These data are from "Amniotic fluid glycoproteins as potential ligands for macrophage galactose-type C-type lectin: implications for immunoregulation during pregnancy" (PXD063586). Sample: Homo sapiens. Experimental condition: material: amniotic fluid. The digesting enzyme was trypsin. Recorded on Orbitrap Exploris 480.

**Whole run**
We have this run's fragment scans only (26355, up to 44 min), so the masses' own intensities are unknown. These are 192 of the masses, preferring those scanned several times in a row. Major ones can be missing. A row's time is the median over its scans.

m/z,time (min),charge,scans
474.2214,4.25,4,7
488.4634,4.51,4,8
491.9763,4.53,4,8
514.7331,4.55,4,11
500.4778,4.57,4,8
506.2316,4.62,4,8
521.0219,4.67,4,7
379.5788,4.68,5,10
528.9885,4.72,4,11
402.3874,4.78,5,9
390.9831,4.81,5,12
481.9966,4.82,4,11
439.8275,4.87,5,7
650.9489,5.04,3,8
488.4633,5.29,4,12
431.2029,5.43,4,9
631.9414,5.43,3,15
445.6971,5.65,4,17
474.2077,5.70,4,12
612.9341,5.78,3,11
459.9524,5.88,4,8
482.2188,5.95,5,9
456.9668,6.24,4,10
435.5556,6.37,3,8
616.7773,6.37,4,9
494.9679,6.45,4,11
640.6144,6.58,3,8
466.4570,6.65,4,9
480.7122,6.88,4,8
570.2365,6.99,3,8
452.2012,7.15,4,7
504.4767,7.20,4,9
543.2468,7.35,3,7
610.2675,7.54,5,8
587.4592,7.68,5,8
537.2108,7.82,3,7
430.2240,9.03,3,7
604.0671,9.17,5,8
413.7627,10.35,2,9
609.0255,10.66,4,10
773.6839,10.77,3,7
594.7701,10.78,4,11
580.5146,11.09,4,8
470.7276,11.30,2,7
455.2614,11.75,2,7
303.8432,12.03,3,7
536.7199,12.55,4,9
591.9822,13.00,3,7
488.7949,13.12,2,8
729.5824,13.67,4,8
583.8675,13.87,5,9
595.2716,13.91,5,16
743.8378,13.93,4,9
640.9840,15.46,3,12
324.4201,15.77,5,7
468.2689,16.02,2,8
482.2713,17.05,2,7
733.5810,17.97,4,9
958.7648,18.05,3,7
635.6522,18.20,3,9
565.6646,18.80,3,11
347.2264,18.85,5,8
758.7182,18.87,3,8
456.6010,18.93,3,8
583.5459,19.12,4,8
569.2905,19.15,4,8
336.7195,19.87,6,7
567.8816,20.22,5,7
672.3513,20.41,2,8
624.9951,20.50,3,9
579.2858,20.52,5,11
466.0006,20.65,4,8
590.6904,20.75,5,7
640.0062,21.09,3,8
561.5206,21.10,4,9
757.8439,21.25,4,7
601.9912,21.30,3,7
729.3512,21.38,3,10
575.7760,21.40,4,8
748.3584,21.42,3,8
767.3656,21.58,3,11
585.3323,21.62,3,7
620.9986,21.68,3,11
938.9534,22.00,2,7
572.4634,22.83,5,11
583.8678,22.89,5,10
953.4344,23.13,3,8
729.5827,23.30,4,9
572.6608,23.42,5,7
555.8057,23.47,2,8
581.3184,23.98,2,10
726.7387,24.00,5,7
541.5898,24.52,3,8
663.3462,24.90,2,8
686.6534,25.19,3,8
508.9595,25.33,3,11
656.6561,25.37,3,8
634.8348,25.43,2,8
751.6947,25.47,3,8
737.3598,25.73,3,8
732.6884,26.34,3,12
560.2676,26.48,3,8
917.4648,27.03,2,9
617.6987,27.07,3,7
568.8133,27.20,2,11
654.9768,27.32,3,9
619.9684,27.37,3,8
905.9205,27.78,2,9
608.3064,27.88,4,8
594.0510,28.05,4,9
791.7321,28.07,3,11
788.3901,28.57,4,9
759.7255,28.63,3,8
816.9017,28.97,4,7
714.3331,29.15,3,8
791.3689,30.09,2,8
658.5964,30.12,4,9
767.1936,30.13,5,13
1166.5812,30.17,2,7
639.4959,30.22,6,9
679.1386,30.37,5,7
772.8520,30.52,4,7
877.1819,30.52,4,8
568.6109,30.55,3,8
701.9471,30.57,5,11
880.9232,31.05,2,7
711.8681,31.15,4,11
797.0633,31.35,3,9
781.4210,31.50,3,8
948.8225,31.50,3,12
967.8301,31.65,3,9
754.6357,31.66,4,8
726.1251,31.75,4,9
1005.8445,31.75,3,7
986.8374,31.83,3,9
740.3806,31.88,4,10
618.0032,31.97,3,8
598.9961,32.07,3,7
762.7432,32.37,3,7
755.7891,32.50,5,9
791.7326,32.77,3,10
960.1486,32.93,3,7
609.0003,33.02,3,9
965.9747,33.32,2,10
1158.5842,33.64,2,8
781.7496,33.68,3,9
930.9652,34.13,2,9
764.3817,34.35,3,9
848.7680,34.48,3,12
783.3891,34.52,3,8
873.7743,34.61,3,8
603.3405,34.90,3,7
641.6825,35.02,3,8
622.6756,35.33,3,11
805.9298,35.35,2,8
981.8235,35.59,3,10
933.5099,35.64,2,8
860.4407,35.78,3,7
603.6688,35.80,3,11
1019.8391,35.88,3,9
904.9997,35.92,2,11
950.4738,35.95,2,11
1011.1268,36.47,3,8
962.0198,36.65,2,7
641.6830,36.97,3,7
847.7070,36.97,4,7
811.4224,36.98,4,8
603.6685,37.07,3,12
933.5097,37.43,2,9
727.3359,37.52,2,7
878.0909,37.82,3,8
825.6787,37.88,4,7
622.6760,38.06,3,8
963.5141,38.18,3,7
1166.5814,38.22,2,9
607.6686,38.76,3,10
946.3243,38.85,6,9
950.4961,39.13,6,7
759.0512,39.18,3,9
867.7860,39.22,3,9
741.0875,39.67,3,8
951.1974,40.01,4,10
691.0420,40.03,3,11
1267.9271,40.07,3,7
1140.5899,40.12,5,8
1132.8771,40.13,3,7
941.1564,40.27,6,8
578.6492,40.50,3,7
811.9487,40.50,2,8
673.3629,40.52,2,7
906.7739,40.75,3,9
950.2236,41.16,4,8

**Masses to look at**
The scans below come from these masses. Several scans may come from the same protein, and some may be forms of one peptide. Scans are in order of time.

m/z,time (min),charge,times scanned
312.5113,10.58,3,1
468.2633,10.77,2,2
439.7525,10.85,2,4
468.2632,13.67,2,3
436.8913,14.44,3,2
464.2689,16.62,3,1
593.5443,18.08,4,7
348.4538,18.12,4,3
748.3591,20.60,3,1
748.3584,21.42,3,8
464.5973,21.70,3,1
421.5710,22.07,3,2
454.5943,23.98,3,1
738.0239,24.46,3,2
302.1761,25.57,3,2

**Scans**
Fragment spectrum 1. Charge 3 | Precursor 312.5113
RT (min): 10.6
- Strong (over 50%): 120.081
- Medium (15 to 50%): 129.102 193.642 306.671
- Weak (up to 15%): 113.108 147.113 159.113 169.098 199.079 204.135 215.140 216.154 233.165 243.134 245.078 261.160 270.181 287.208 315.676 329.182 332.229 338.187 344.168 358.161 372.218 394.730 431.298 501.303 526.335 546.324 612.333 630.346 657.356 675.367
Assignments:
m/z 147.113: y1+
m/z 332.229: y2+
m/z 431.298: y3+
m/z 216.154: y3++
m/z 546.324: y4+
m/z 675.367: y5+
m/z 338.187: y5++
m/z 394.730: y6++
m/z 261.160: b2+
m/z 129.102: y1-H2O+
m/z 657.356: y5-H2O+
m/z 329.182: y5-H2O++
m/z 233.165: a2+
m/z 215.140: int LE-CO
m/z 243.134: int LE
m/z 245.078: int ED
m/z 358.161: int LED
m/z 120.081: immonium F
Best hit: FLEDVK(+57.02)K (likely, 75%)
Protein: Alpha-1-antitrypsin (SERPINA1, P01009), if the peptide is right

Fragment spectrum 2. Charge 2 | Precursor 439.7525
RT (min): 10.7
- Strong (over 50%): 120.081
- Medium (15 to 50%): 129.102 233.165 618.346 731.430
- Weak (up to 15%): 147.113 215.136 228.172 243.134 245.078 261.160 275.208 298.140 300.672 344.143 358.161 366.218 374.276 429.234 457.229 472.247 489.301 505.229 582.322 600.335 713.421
Assignments:
m/z 147.113: y1+
m/z 275.208: y2+
m/z 374.276: y3+
m/z 489.301: y4+
m/z 618.346: y5+
m/z 731.430: y6+
m/z 366.218: y6++
m/z 261.160: b2+
m/z 505.229: b4+
m/z 129.102: y1-H2O+
m/z 600.335: y5-H2O+
m/z 300.672: y5-H2O++
m/z 713.421: y6-H2O+
m/z 233.165: a2+
m/z 228.172: int VK
m/z 243.134: int LE
m/z 245.078: int ED
m/z 344.143: int EDV
m/z 358.161: int LED
m/z 457.229: int LEDV
m/z 120.081: immonium F
Best hit: FLEDVKK (near certain, 99%)
Protein: Alpha-1-antitrypsin (SERPINA1, P01009)

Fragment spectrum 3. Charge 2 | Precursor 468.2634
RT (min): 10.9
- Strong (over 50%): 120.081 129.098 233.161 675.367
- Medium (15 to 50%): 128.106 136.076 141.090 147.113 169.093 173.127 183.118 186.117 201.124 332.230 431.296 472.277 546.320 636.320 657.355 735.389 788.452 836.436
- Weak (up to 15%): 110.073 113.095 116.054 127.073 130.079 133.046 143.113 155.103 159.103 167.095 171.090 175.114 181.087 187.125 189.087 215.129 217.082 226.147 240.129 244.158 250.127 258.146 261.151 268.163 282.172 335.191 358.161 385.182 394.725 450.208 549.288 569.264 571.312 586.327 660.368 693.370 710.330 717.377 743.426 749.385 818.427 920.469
Against scan 2, this peptide measures about 57.02 Da heavier. Recurring here: that scan's y1+. Moved by the same mass: that scan's y2+ to 332.230, y3+ to 431.296, y4+ to 546.320, y5+ to 675.367, y6+ to 788.452.
Assignments:
m/z 147.113: y1+
m/z 332.230: y2+
m/z 431.296: y3+
m/z 546.320: y4+
m/z 675.367: y5+
m/z 788.452: y6+
m/z 394.725: y6++
m/z 657.355: y5-H2O+
m/z 233.161: a2+
m/z 358.161: int LED
m/z 120.081: immonium F
Best hit: FLEDVK(+57.02)K (very likely, 90%)
Protein: Alpha-1-antitrypsin (SERPINA1, P01009)

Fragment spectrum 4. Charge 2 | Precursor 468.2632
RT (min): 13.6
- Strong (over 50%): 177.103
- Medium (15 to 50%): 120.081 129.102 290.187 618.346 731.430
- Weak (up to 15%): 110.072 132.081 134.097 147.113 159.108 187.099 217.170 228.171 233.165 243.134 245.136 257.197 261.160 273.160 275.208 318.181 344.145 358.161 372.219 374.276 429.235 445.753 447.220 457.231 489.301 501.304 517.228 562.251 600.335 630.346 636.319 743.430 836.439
Against scan 2, the neutral mass is about 57.02 Da heavier. Shared peaks include scan 2's y1+, y2+, y3+, y4+, y5+ and y6+. Shifted by that mass: scan 2's b2+ to 318.181, b4+ to 562.251.
Assignments:
m/z 147.113: y1+
m/z 275.208: y2+
m/z 374.276: y3+
m/z 489.301: y4+
m/z 618.346: y5+
m/z 731.430: y6+
m/z 318.181: b2+
m/z 447.220: b3+
m/z 562.251: b4+
m/z 129.102: y1-H2O+
m/z 257.197: y2-H2O+
m/z 600.335: y5-H2O+
m/z 177.103: a1+
m/z 290.187: a2+
m/z 228.171: int VK
m/z 243.134: int LE
m/z 344.145: int EDV
m/z 358.161: int LED
m/z 457.231: int LEDV
m/z 120.081: immonium F
Best hit: (+57.02)-FLEDVKK (very likely, 85%)
Protein: Alpha-1-antitrypsin (SERPINA1, P01009)

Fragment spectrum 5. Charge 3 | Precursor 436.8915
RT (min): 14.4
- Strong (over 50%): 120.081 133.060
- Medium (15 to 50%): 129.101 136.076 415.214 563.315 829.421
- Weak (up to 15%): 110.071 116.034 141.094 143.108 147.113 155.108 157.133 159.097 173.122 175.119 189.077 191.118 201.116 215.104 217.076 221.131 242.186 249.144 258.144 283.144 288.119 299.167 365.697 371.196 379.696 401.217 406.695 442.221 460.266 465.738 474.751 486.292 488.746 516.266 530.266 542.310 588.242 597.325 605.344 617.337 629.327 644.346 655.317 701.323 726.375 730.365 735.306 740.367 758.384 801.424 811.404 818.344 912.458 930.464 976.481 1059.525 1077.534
Assignments:
m/z 133.060: y1+
m/z 242.186: b2+
m/z 542.310: b4+
m/z 758.384: b6+
m/z 379.696: b6++
m/z 829.421: b7+
m/z 415.214: b7++
m/z 976.481: b8+
m/z 488.746: b8++
m/z 1077.534: b9+
m/z 116.034: y1-NH3+
m/z 215.104: y2-NH3+
m/z 740.367: b6-H2O+
m/z 811.404: b7-H2O+
m/z 406.695: b7-NH3++
m/z 1059.525: b9-H2O+
m/z 530.266: b9-H2O++
m/z 801.424: a7+
m/z 288.119: int SEA
m/z 110.071: immonium H
m/z 120.081: immonium F
m/z 136.076: immonium Y
Best hit: KLYHSEAFTVN (near certain, 99%)
Protein: Alpha-1-antitrypsin (SERPINA1, P01009)

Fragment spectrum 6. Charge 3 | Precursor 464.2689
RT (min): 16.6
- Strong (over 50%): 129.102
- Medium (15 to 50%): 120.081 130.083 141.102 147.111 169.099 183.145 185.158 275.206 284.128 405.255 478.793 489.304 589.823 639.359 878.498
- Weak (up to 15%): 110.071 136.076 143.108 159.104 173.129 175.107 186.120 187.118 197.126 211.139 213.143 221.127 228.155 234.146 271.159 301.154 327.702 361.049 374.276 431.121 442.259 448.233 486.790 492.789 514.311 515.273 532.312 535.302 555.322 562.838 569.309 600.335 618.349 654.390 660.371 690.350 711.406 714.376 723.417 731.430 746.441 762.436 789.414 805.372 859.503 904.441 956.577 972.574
Compared with scan 4, this peptide measures about 455.27 Da heavier. The peaks in common include that scan's y1+, y2+, y3+, y4+, y5+ and y6+.
Assignments:
m/z 147.111: y1+
m/z 275.206: y2+
m/z 374.276: y3+
m/z 489.304: y4+
m/z 618.349: y5+
m/z 731.430: y6+
m/z 878.498: y7+
m/z 532.312: y8++
m/z 589.823: y9++
m/z 639.359: y10++
m/z 660.371: b5+
m/z 129.102: y1-H2O+
m/z 600.335: y5-H2O+
m/z 120.081: immonium F
Best hit: LVDK(+57.02)FLEDVKK (likely, 75%)
Protein: Alpha-1-antitrypsin (SERPINA1, P01009), if the peptide is right

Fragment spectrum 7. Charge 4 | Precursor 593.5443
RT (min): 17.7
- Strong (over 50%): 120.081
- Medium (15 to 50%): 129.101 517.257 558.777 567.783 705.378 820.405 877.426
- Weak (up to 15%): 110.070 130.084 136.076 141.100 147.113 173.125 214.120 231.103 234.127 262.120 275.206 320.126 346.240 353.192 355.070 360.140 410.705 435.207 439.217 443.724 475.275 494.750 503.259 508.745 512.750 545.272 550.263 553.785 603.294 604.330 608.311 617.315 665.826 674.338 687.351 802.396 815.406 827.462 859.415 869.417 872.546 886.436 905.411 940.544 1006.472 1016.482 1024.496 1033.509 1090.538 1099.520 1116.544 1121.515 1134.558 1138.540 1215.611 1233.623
Assignments:
m/z 147.113: y1+
m/z 275.206: y2+
m/z 604.330: y5+
m/z 705.378: y6+
m/z 353.192: y6++
m/z 820.405: y7+
m/z 410.705: y7++
m/z 877.426: y8+
m/z 439.217: y8++
m/z 1024.496: y9+
m/z 512.750: y9++
m/z 1138.540: y10+
m/z 815.406: b6+
m/z 886.436: b7+
m/z 443.724: b7++
m/z 1033.509: b8+
m/z 517.257: b8++
m/z 1134.558: b9+
m/z 567.783: b9++
m/z 1233.623: b10+
m/z 617.315: b10++
m/z 674.338: b11++
m/z 129.101: y1-H2O+
m/z 802.396: y7-H2O+
m/z 859.415: y8-H2O+
m/z 1121.515: y10-NH3+
m/z 869.417: b7-NH3+
m/z 435.207: b7-NH3++
m/z 1016.482: b8-NH3+
m/z 508.745: b8-NH3++
m/z 1116.544: b9-H2O+
m/z 558.777: b9-H2O++
m/z 1215.611: b10-H2O+
m/z 608.311: b10-H2O++
m/z 665.826: b11-NH3++
m/z 214.120: int VN
m/z 262.120: int NF
m/z 320.126: int FGD
m/z 360.140: int TEE
m/z 110.070: immonium H
m/z 120.081: immonium F
m/z 136.076: immonium Y
Best hit: KLYH(+57.02)SEAFTVNFGDTEEAKK (long shot, 30%); (+57.02)-KLYHSEAFTVNFGDTEEAKK (long shot, 25%); KLYHSE(+57.02)AFTVNFGDTEEAKK (long shot, 10%); K(+57.02)LYHSEAFTVNFGDTEEAKK (long shot, 5%)
Localization is not certain.
Protein: Alpha-1-antitrypsin (SERPINA1, P01009), if the peptide is right

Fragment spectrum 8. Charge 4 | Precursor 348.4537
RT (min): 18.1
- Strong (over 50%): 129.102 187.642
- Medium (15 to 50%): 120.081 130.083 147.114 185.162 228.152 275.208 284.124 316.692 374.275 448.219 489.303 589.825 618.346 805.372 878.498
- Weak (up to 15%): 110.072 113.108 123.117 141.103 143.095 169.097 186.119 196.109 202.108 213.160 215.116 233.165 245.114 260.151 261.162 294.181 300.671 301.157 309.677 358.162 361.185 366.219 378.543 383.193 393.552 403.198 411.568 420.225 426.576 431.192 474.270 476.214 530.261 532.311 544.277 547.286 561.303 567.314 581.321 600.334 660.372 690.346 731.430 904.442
Compared with scan 4, the neutral mass is about 455.27 Da heavier. Shared peaks include scan 4's y1+, y2+, y3+, y4+, y5+ and y6+.
Assignments:
m/z 147.114: y1+
m/z 275.208: y2+
m/z 374.275: y3+
m/z 187.642: y3++
m/z 489.303: y4+
m/z 618.346: y5+
m/z 309.677: y5++
m/z 731.430: y6+
m/z 366.219: y6++
m/z 878.498: y7+
m/z 532.311: y8++
m/z 589.825: y9++
m/z 393.552: y9+++
m/z 426.576: y10+++
m/z 213.160: b2+
m/z 660.372: b5+
m/z 129.102: y1-H2O+
m/z 600.334: y5-H2O+
m/z 300.671: y5-H2O++
m/z 233.165: int FL-CO
m/z 261.162: int FL
m/z 358.162: int LED
m/z 448.219: int DK(+57.02)F
m/z 547.286: int VDK(+57.02)F
m/z 561.303: int DK(+57.02)FL
m/z 120.081: immonium F
Best hit: LVDK(+57.02)FLEDVKK (very likely, 85%)
Protein: Alpha-1-antitrypsin (SERPINA1, P01009)

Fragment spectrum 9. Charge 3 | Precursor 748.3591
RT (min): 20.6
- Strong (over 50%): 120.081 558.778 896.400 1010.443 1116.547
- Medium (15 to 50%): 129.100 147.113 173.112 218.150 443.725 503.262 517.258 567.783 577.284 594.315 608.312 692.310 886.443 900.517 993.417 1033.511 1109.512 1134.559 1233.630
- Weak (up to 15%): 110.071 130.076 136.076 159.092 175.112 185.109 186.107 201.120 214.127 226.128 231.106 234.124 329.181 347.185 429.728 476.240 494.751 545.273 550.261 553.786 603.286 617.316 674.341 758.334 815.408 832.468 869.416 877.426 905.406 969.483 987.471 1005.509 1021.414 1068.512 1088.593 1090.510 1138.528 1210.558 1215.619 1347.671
Assignments:
m/z 147.113: y1+
m/z 218.150: y2+
m/z 476.240: y4+
m/z 577.284: y5+
m/z 692.310: y6+
m/z 896.400: y8+
m/z 1010.443: y9+
m/z 1109.512: y10+
m/z 1210.558: y11+
m/z 815.408: b6+
m/z 886.443: b7+
m/z 443.725: b7++
m/z 1033.511: b8+
m/z 517.258: b8++
m/z 1134.559: b9+
m/z 567.783: b9++
m/z 1233.630: b10+
m/z 617.316: b10++
m/z 1347.671: b11+
m/z 674.341: b11++
m/z 329.181: y3-H2O+
m/z 993.417: y9-NH3+
m/z 869.416: b7-NH3+
m/z 1116.547: b9-H2O+
m/z 558.778: b9-H2O++
m/z 1215.619: b10-H2O+
m/z 608.312: b10-H2O++
m/z 110.071: immonium H
m/z 120.081: immonium F
m/z 136.076: immonium Y
Best hit: KLYH(+57.02)SEAFTVNFGDTEEAK (toss-up, 40%); (+57.02)-KLYHSEAFTVNFGDTEEAK (long shot, 15%); KLYHSE(+57.02)AFTVNFGDTEEAK (long shot, 10%)
Localization is not certain.
Protein: Alpha-1-antitrypsin (SERPINA1, P01009), if the peptide is right

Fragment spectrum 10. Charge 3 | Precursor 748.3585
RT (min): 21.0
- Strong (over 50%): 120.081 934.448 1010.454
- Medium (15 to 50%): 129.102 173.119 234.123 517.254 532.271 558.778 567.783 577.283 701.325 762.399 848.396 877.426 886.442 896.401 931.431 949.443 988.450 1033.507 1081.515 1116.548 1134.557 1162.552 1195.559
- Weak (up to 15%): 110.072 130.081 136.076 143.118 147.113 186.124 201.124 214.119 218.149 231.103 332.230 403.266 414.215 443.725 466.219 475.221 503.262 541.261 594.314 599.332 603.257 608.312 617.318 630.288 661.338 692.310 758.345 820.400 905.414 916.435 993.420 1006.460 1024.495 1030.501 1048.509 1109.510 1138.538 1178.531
Assignments:
m/z 147.113: y1+
m/z 218.149: y2+
m/z 577.283: y5+
m/z 692.310: y6+
m/z 896.401: y8+
m/z 1010.454: y9+
m/z 1109.510: y10+
m/z 599.332: b4+
m/z 886.442: b7+
m/z 443.725: b7++
m/z 1033.507: b8+
m/z 517.254: b8++
m/z 1134.557: b9+
m/z 567.783: b9++
m/z 617.318: b10++
m/z 129.102: y1-H2O+
m/z 201.124: y2-NH3+
m/z 993.420: y9-NH3+
m/z 1116.548: b9-H2O+
m/z 558.778: b9-H2O++
m/z 608.312: b10-H2O++
m/z 186.124: int VN-CO
m/z 214.119: int VN
m/z 414.215: int LYH
m/z 110.072: immonium H
m/z 120.081: immonium F
m/z 136.076: immonium Y
Best hit: K(+57.02)LYHSEAFTVNFGDTEEAK (toss-up, 40%); (+57.02)-KLYHSEAFTVNFGDTEEAK (long shot, 30%); KLYH(+57.02)SEAFTVNFGDTEEAK (long shot, 15%)
Localization is not certain.
Protein: Alpha-1-antitrypsin (SERPINA1, P01009)

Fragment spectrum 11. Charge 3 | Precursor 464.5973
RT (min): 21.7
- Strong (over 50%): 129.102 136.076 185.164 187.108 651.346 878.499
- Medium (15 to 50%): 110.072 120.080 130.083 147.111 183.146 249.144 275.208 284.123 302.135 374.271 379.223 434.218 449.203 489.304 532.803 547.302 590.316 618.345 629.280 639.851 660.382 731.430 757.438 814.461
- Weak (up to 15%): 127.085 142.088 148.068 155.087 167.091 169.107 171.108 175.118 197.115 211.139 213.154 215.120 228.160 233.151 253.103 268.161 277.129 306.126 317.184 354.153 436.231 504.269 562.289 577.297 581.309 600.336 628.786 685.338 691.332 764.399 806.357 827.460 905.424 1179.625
Against scan 8, this peptide measures about 0.98 Da heavier. Shared peaks include scan 8's y1+, y2+, y4+, y5+, y6+ and y7+. Shifted by that mass, divided by the ion's charge: scan 8's y8++ to 532.803, y9++ to 590.316.
Assignments:
m/z 147.111: y1+
m/z 275.208: y2+
m/z 489.304: y4+
m/z 618.345: y5+
m/z 731.430: y6+
m/z 878.499: y7+
m/z 532.803: y8++
m/z 1179.625: y9+
m/z 590.316: y9++
m/z 639.851: y10++
m/z 129.102: y1-H2O+
m/z 600.336: y5-H2O+
m/z 581.309: y9-H2O++
m/z 185.164: a2+
m/z 449.203: int DK(+58.01)F
m/z 562.289: int DK(+58.01)FL
m/z 120.080: immonium F
Best hit: LVDK(+58.01)FLEDVKK (likely, 75%)
Protein: Alpha-1-antitrypsin (SERPINA1, P01009), if the peptide is right

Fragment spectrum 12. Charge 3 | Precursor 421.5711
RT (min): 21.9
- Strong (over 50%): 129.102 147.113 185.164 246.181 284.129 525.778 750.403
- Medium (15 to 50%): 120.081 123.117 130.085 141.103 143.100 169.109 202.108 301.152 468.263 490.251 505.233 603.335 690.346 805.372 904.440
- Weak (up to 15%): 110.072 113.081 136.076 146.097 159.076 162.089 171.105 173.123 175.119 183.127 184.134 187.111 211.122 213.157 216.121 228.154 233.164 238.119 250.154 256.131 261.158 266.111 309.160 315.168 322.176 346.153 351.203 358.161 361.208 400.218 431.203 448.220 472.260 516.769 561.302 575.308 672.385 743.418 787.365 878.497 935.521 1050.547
Compared with scan 8, this peptide measures about 128.09 Da lighter. The peaks in common include scan 8's b2+ and y1+. Moved by the same mass: scan 8's y3+ to 246.181 (y2+ here), y4+ to 361.208 (y3+ here), y5+ to 490.251 (y4+ here), y6+ to 603.335 (y5+ here), y7+ to 750.403 (y6+ here).
Assignments:
m/z 147.113: y1+
m/z 246.181: y2+
m/z 361.208: y3+
m/z 490.251: y4+
m/z 603.335: y5+
m/z 750.403: y6+
m/z 935.521: y7+
m/z 468.263: y7++
m/z 1050.547: y8+
m/z 525.778: y8++
m/z 575.308: y9++
m/z 213.157: b2+
m/z 129.102: y1-H2O+
m/z 130.085: y1-NH3+
m/z 516.769: y8-H2O++
m/z 322.176: b5-NH3++
m/z 185.164: a2+
m/z 233.164: int FL-CO
m/z 261.158: int FL
m/z 301.152: int DK(+57.02)
m/z 358.161: int LED
m/z 400.218: int VDK(+57.02)
m/z 448.220: int DK(+57.02)F
m/z 505.233: int FLED
m/z 561.302: int DK(+57.02)FL
m/z 120.081: immonium F
Best hit: LVDK(+57.02)FLEDVK (likely, 75%)
Protein: Alpha-1-antitrypsin (SERPINA1, P01009), if the peptide is right

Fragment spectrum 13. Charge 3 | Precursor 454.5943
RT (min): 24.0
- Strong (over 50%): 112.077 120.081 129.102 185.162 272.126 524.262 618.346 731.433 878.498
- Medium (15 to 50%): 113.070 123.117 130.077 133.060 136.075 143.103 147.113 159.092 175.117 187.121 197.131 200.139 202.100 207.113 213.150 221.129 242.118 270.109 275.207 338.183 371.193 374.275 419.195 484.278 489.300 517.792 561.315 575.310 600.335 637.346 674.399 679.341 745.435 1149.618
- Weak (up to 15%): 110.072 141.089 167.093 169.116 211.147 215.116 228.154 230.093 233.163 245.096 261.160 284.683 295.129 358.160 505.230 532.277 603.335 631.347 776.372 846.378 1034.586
Against scan 8, this peptide measures about 29.02 Da lighter. Shared peaks include scan 8's y1+, y2+, y3+, y4+, y5+, y6+ and y7+. Moved by the same mass, divided by the ion's charge: that scan's b5+ to 631.347, y8++ to 517.792, y9++ to 575.310.
Assignments:
m/z 147.113: y1+
m/z 275.207: y2+
m/z 374.275: y3+
m/z 489.300: y4+
m/z 618.346: y5+
m/z 731.433: y6+
m/z 878.498: y7+
m/z 1034.586: y8+
m/z 517.792: y8++
m/z 1149.618: y9+
m/z 575.310: y9++
m/z 484.278: b4+
m/z 631.347: b5+
m/z 129.102: y1-H2O+
m/z 600.335: y5-H2O+
m/z 185.162: a2+
m/z 358.160: int LED
m/z 371.193: int VDK(+27.99)
m/z 419.195: int DK(+27.99)F
m/z 505.230: int FLED
m/z 532.277: int DK(+27.99)FL
m/z 120.081: immonium F
Best hit: LVDK(+27.99)FLEDVKK (very likely, 90%)
Protein: Alpha-1-antitrypsin (SERPINA1, P01009)

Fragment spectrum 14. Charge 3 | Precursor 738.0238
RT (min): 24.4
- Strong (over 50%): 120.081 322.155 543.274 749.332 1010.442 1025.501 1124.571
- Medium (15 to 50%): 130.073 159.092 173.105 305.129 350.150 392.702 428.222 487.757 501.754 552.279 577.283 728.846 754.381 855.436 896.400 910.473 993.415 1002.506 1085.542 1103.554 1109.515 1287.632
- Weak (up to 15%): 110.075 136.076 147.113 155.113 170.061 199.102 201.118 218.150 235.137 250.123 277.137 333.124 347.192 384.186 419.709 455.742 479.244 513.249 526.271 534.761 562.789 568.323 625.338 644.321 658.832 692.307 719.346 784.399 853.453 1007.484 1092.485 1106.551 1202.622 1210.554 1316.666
Assignments:
m/z 147.113: y1+
m/z 218.150: y2+
m/z 347.192: y3+
m/z 577.283: y5+
m/z 692.307: y6+
m/z 749.332: y7+
m/z 896.400: y8+
m/z 1010.442: y9+
m/z 1109.515: y10+
m/z 1210.554: y11+
m/z 568.323: b4+
m/z 784.399: b6+
m/z 392.702: b6++
m/z 855.436: b7+
m/z 428.222: b7++
m/z 1002.506: b8+
m/z 501.754: b8++
m/z 1103.554: b9+
m/z 552.279: b9++
m/z 1202.622: b10+
m/z 1316.666: b11+
m/z 658.832: b11++
m/z 993.415: y9-NH3+
m/z 1092.485: y10-NH3+
m/z 384.186: b6-NH3++
m/z 419.709: b7-NH3++
m/z 1085.542: b9-H2O+
m/z 543.274: b9-H2O++
m/z 120.081: immonium F
m/z 136.076: immonium Y
Best hit: (+26.02)-KLYHSEAFTVNFGDTEEAK (likely, 80%)
Protein: Alpha-1-antitrypsin (SERPINA1, P01009), if the peptide is right

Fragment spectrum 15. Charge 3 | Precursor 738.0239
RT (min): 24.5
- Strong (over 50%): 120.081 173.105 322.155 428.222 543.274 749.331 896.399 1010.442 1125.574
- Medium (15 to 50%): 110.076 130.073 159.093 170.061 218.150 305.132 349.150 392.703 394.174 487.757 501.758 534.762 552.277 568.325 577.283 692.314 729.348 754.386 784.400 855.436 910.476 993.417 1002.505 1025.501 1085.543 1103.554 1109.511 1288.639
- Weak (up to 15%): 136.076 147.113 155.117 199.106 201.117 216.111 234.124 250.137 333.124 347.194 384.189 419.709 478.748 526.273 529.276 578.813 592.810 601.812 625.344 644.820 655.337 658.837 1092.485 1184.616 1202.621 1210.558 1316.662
Assignments:
m/z 147.113: y1+
m/z 218.150: y2+
m/z 347.194: y3+
m/z 577.283: y5+
m/z 692.314: y6+
m/z 749.331: y7+
m/z 896.399: y8+
m/z 1010.442: y9+
m/z 1109.511: y10+
m/z 1210.558: y11+
m/z 155.117: b1+
m/z 568.325: b4+
m/z 784.400: b6+
m/z 392.703: b6++
m/z 855.436: b7+
m/z 428.222: b7++
m/z 1002.505: b8+
m/z 501.758: b8++
m/z 1103.554: b9+
m/z 552.277: b9++
m/z 1202.621: b10+
m/z 601.812: b10++
m/z 1316.662: b11+
m/z 658.837: b11++
m/z 993.417: y9-NH3+
m/z 1092.485: y10-NH3+
m/z 384.189: b6-NH3++
m/z 419.709: b7-NH3++
m/z 1085.543: b9-H2O+
m/z 543.274: b9-H2O++
m/z 1184.616: b10-H2O+
m/z 592.810: b10-H2O++
m/z 120.081: immonium F
m/z 136.076: immonium Y
Best hit: (+26.02)-KLYHSEAFTVNFGDTEEAK (very likely, 90%)
Protein: Alpha-1-antitrypsin (SERPINA1, P01009)

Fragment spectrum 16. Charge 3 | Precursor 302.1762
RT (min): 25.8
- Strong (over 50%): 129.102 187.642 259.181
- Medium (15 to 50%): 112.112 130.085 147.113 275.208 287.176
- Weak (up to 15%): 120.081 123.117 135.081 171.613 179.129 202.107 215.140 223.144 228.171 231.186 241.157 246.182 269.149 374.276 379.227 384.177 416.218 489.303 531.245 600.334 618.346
Compared with scan 2, the neutral mass is about 26.02 Da heavier. Shared peaks include scan 2's y1+, y2+, y3+, y4+ and y5+. Moved by the same mass: that scan's b2+ to 287.176, b4+ to 531.245.
Assignments:
m/z 147.113: y1+
m/z 275.208: y2+
m/z 374.276: y3+
m/z 187.642: y3++
m/z 489.303: y4+
m/z 618.346: y5+
m/z 287.176: b2+
m/z 416.218: b3+
m/z 531.245: b4+
m/z 129.102: y1-H2O+
m/z 130.085: y1-NH3+
m/z 179.129: y3-NH3++
m/z 600.334: y5-H2O+
m/z 259.181: a2+
m/z 228.171: int VK
m/z 120.081: immonium F
Best hit: (+26.02)-FLEDVKK (very likely, 85%)
Protein: Alpha-1-antitrypsin (SERPINA1, P01009)

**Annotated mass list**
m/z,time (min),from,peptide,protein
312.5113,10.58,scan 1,FLEDVK(+57.02)K (uncertain),"SERPINA1, if the peptide is right"
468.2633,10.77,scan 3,FLEDVK(+57.02)K,SERPINA1
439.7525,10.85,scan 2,FLEDVKK,SERPINA1
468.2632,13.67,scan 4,(+57.02)-FLEDVKK,SERPINA1
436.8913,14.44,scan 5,KLYHSEAFTVN,SERPINA1
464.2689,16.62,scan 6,LVDK(+57.02)FLEDVKK (uncertain),"SERPINA1, if the peptide is right"
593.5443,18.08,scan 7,KLYH(+57.02)SEAFTVNFGDTEEAKK (only a guess),"SERPINA1, if the peptide is right"
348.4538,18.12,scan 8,LVDK(+57.02)FLEDVKK,SERPINA1
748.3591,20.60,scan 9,KLYH(+57.02)SEAFTVNFGDTEEAK (only a guess),"SERPINA1, if the peptide is right"
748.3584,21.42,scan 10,K(+57.02)LYHSEAFTVNFGDTEEAK (site uncertain),SERPINA1
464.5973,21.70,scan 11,LVDK(+58.01)FLEDVKK (uncertain),"SERPINA1, if the peptide is right"
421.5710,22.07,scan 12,LVDK(+57.02)FLEDVK (uncertain),"SERPINA1, if the peptide is right"
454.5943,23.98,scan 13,LVDK(+27.99)FLEDVKK,SERPINA1
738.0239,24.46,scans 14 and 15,(+26.02)-KLYHSEAFTVNFGDTEEAK,SERPINA1
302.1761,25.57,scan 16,(+26.02)-FLEDVKK,SERPINA1

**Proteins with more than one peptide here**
- Scans 2, 3, 4, 5, 8, 10, 13, 15 and 16: 4 peptides of Alpha-1-antitrypsin (SERPINA1, P01009). These scans cover residues 150-178 of its 418 residues. Scans 1, 6, 7, 9, 11, 12 and 14 may belong here too.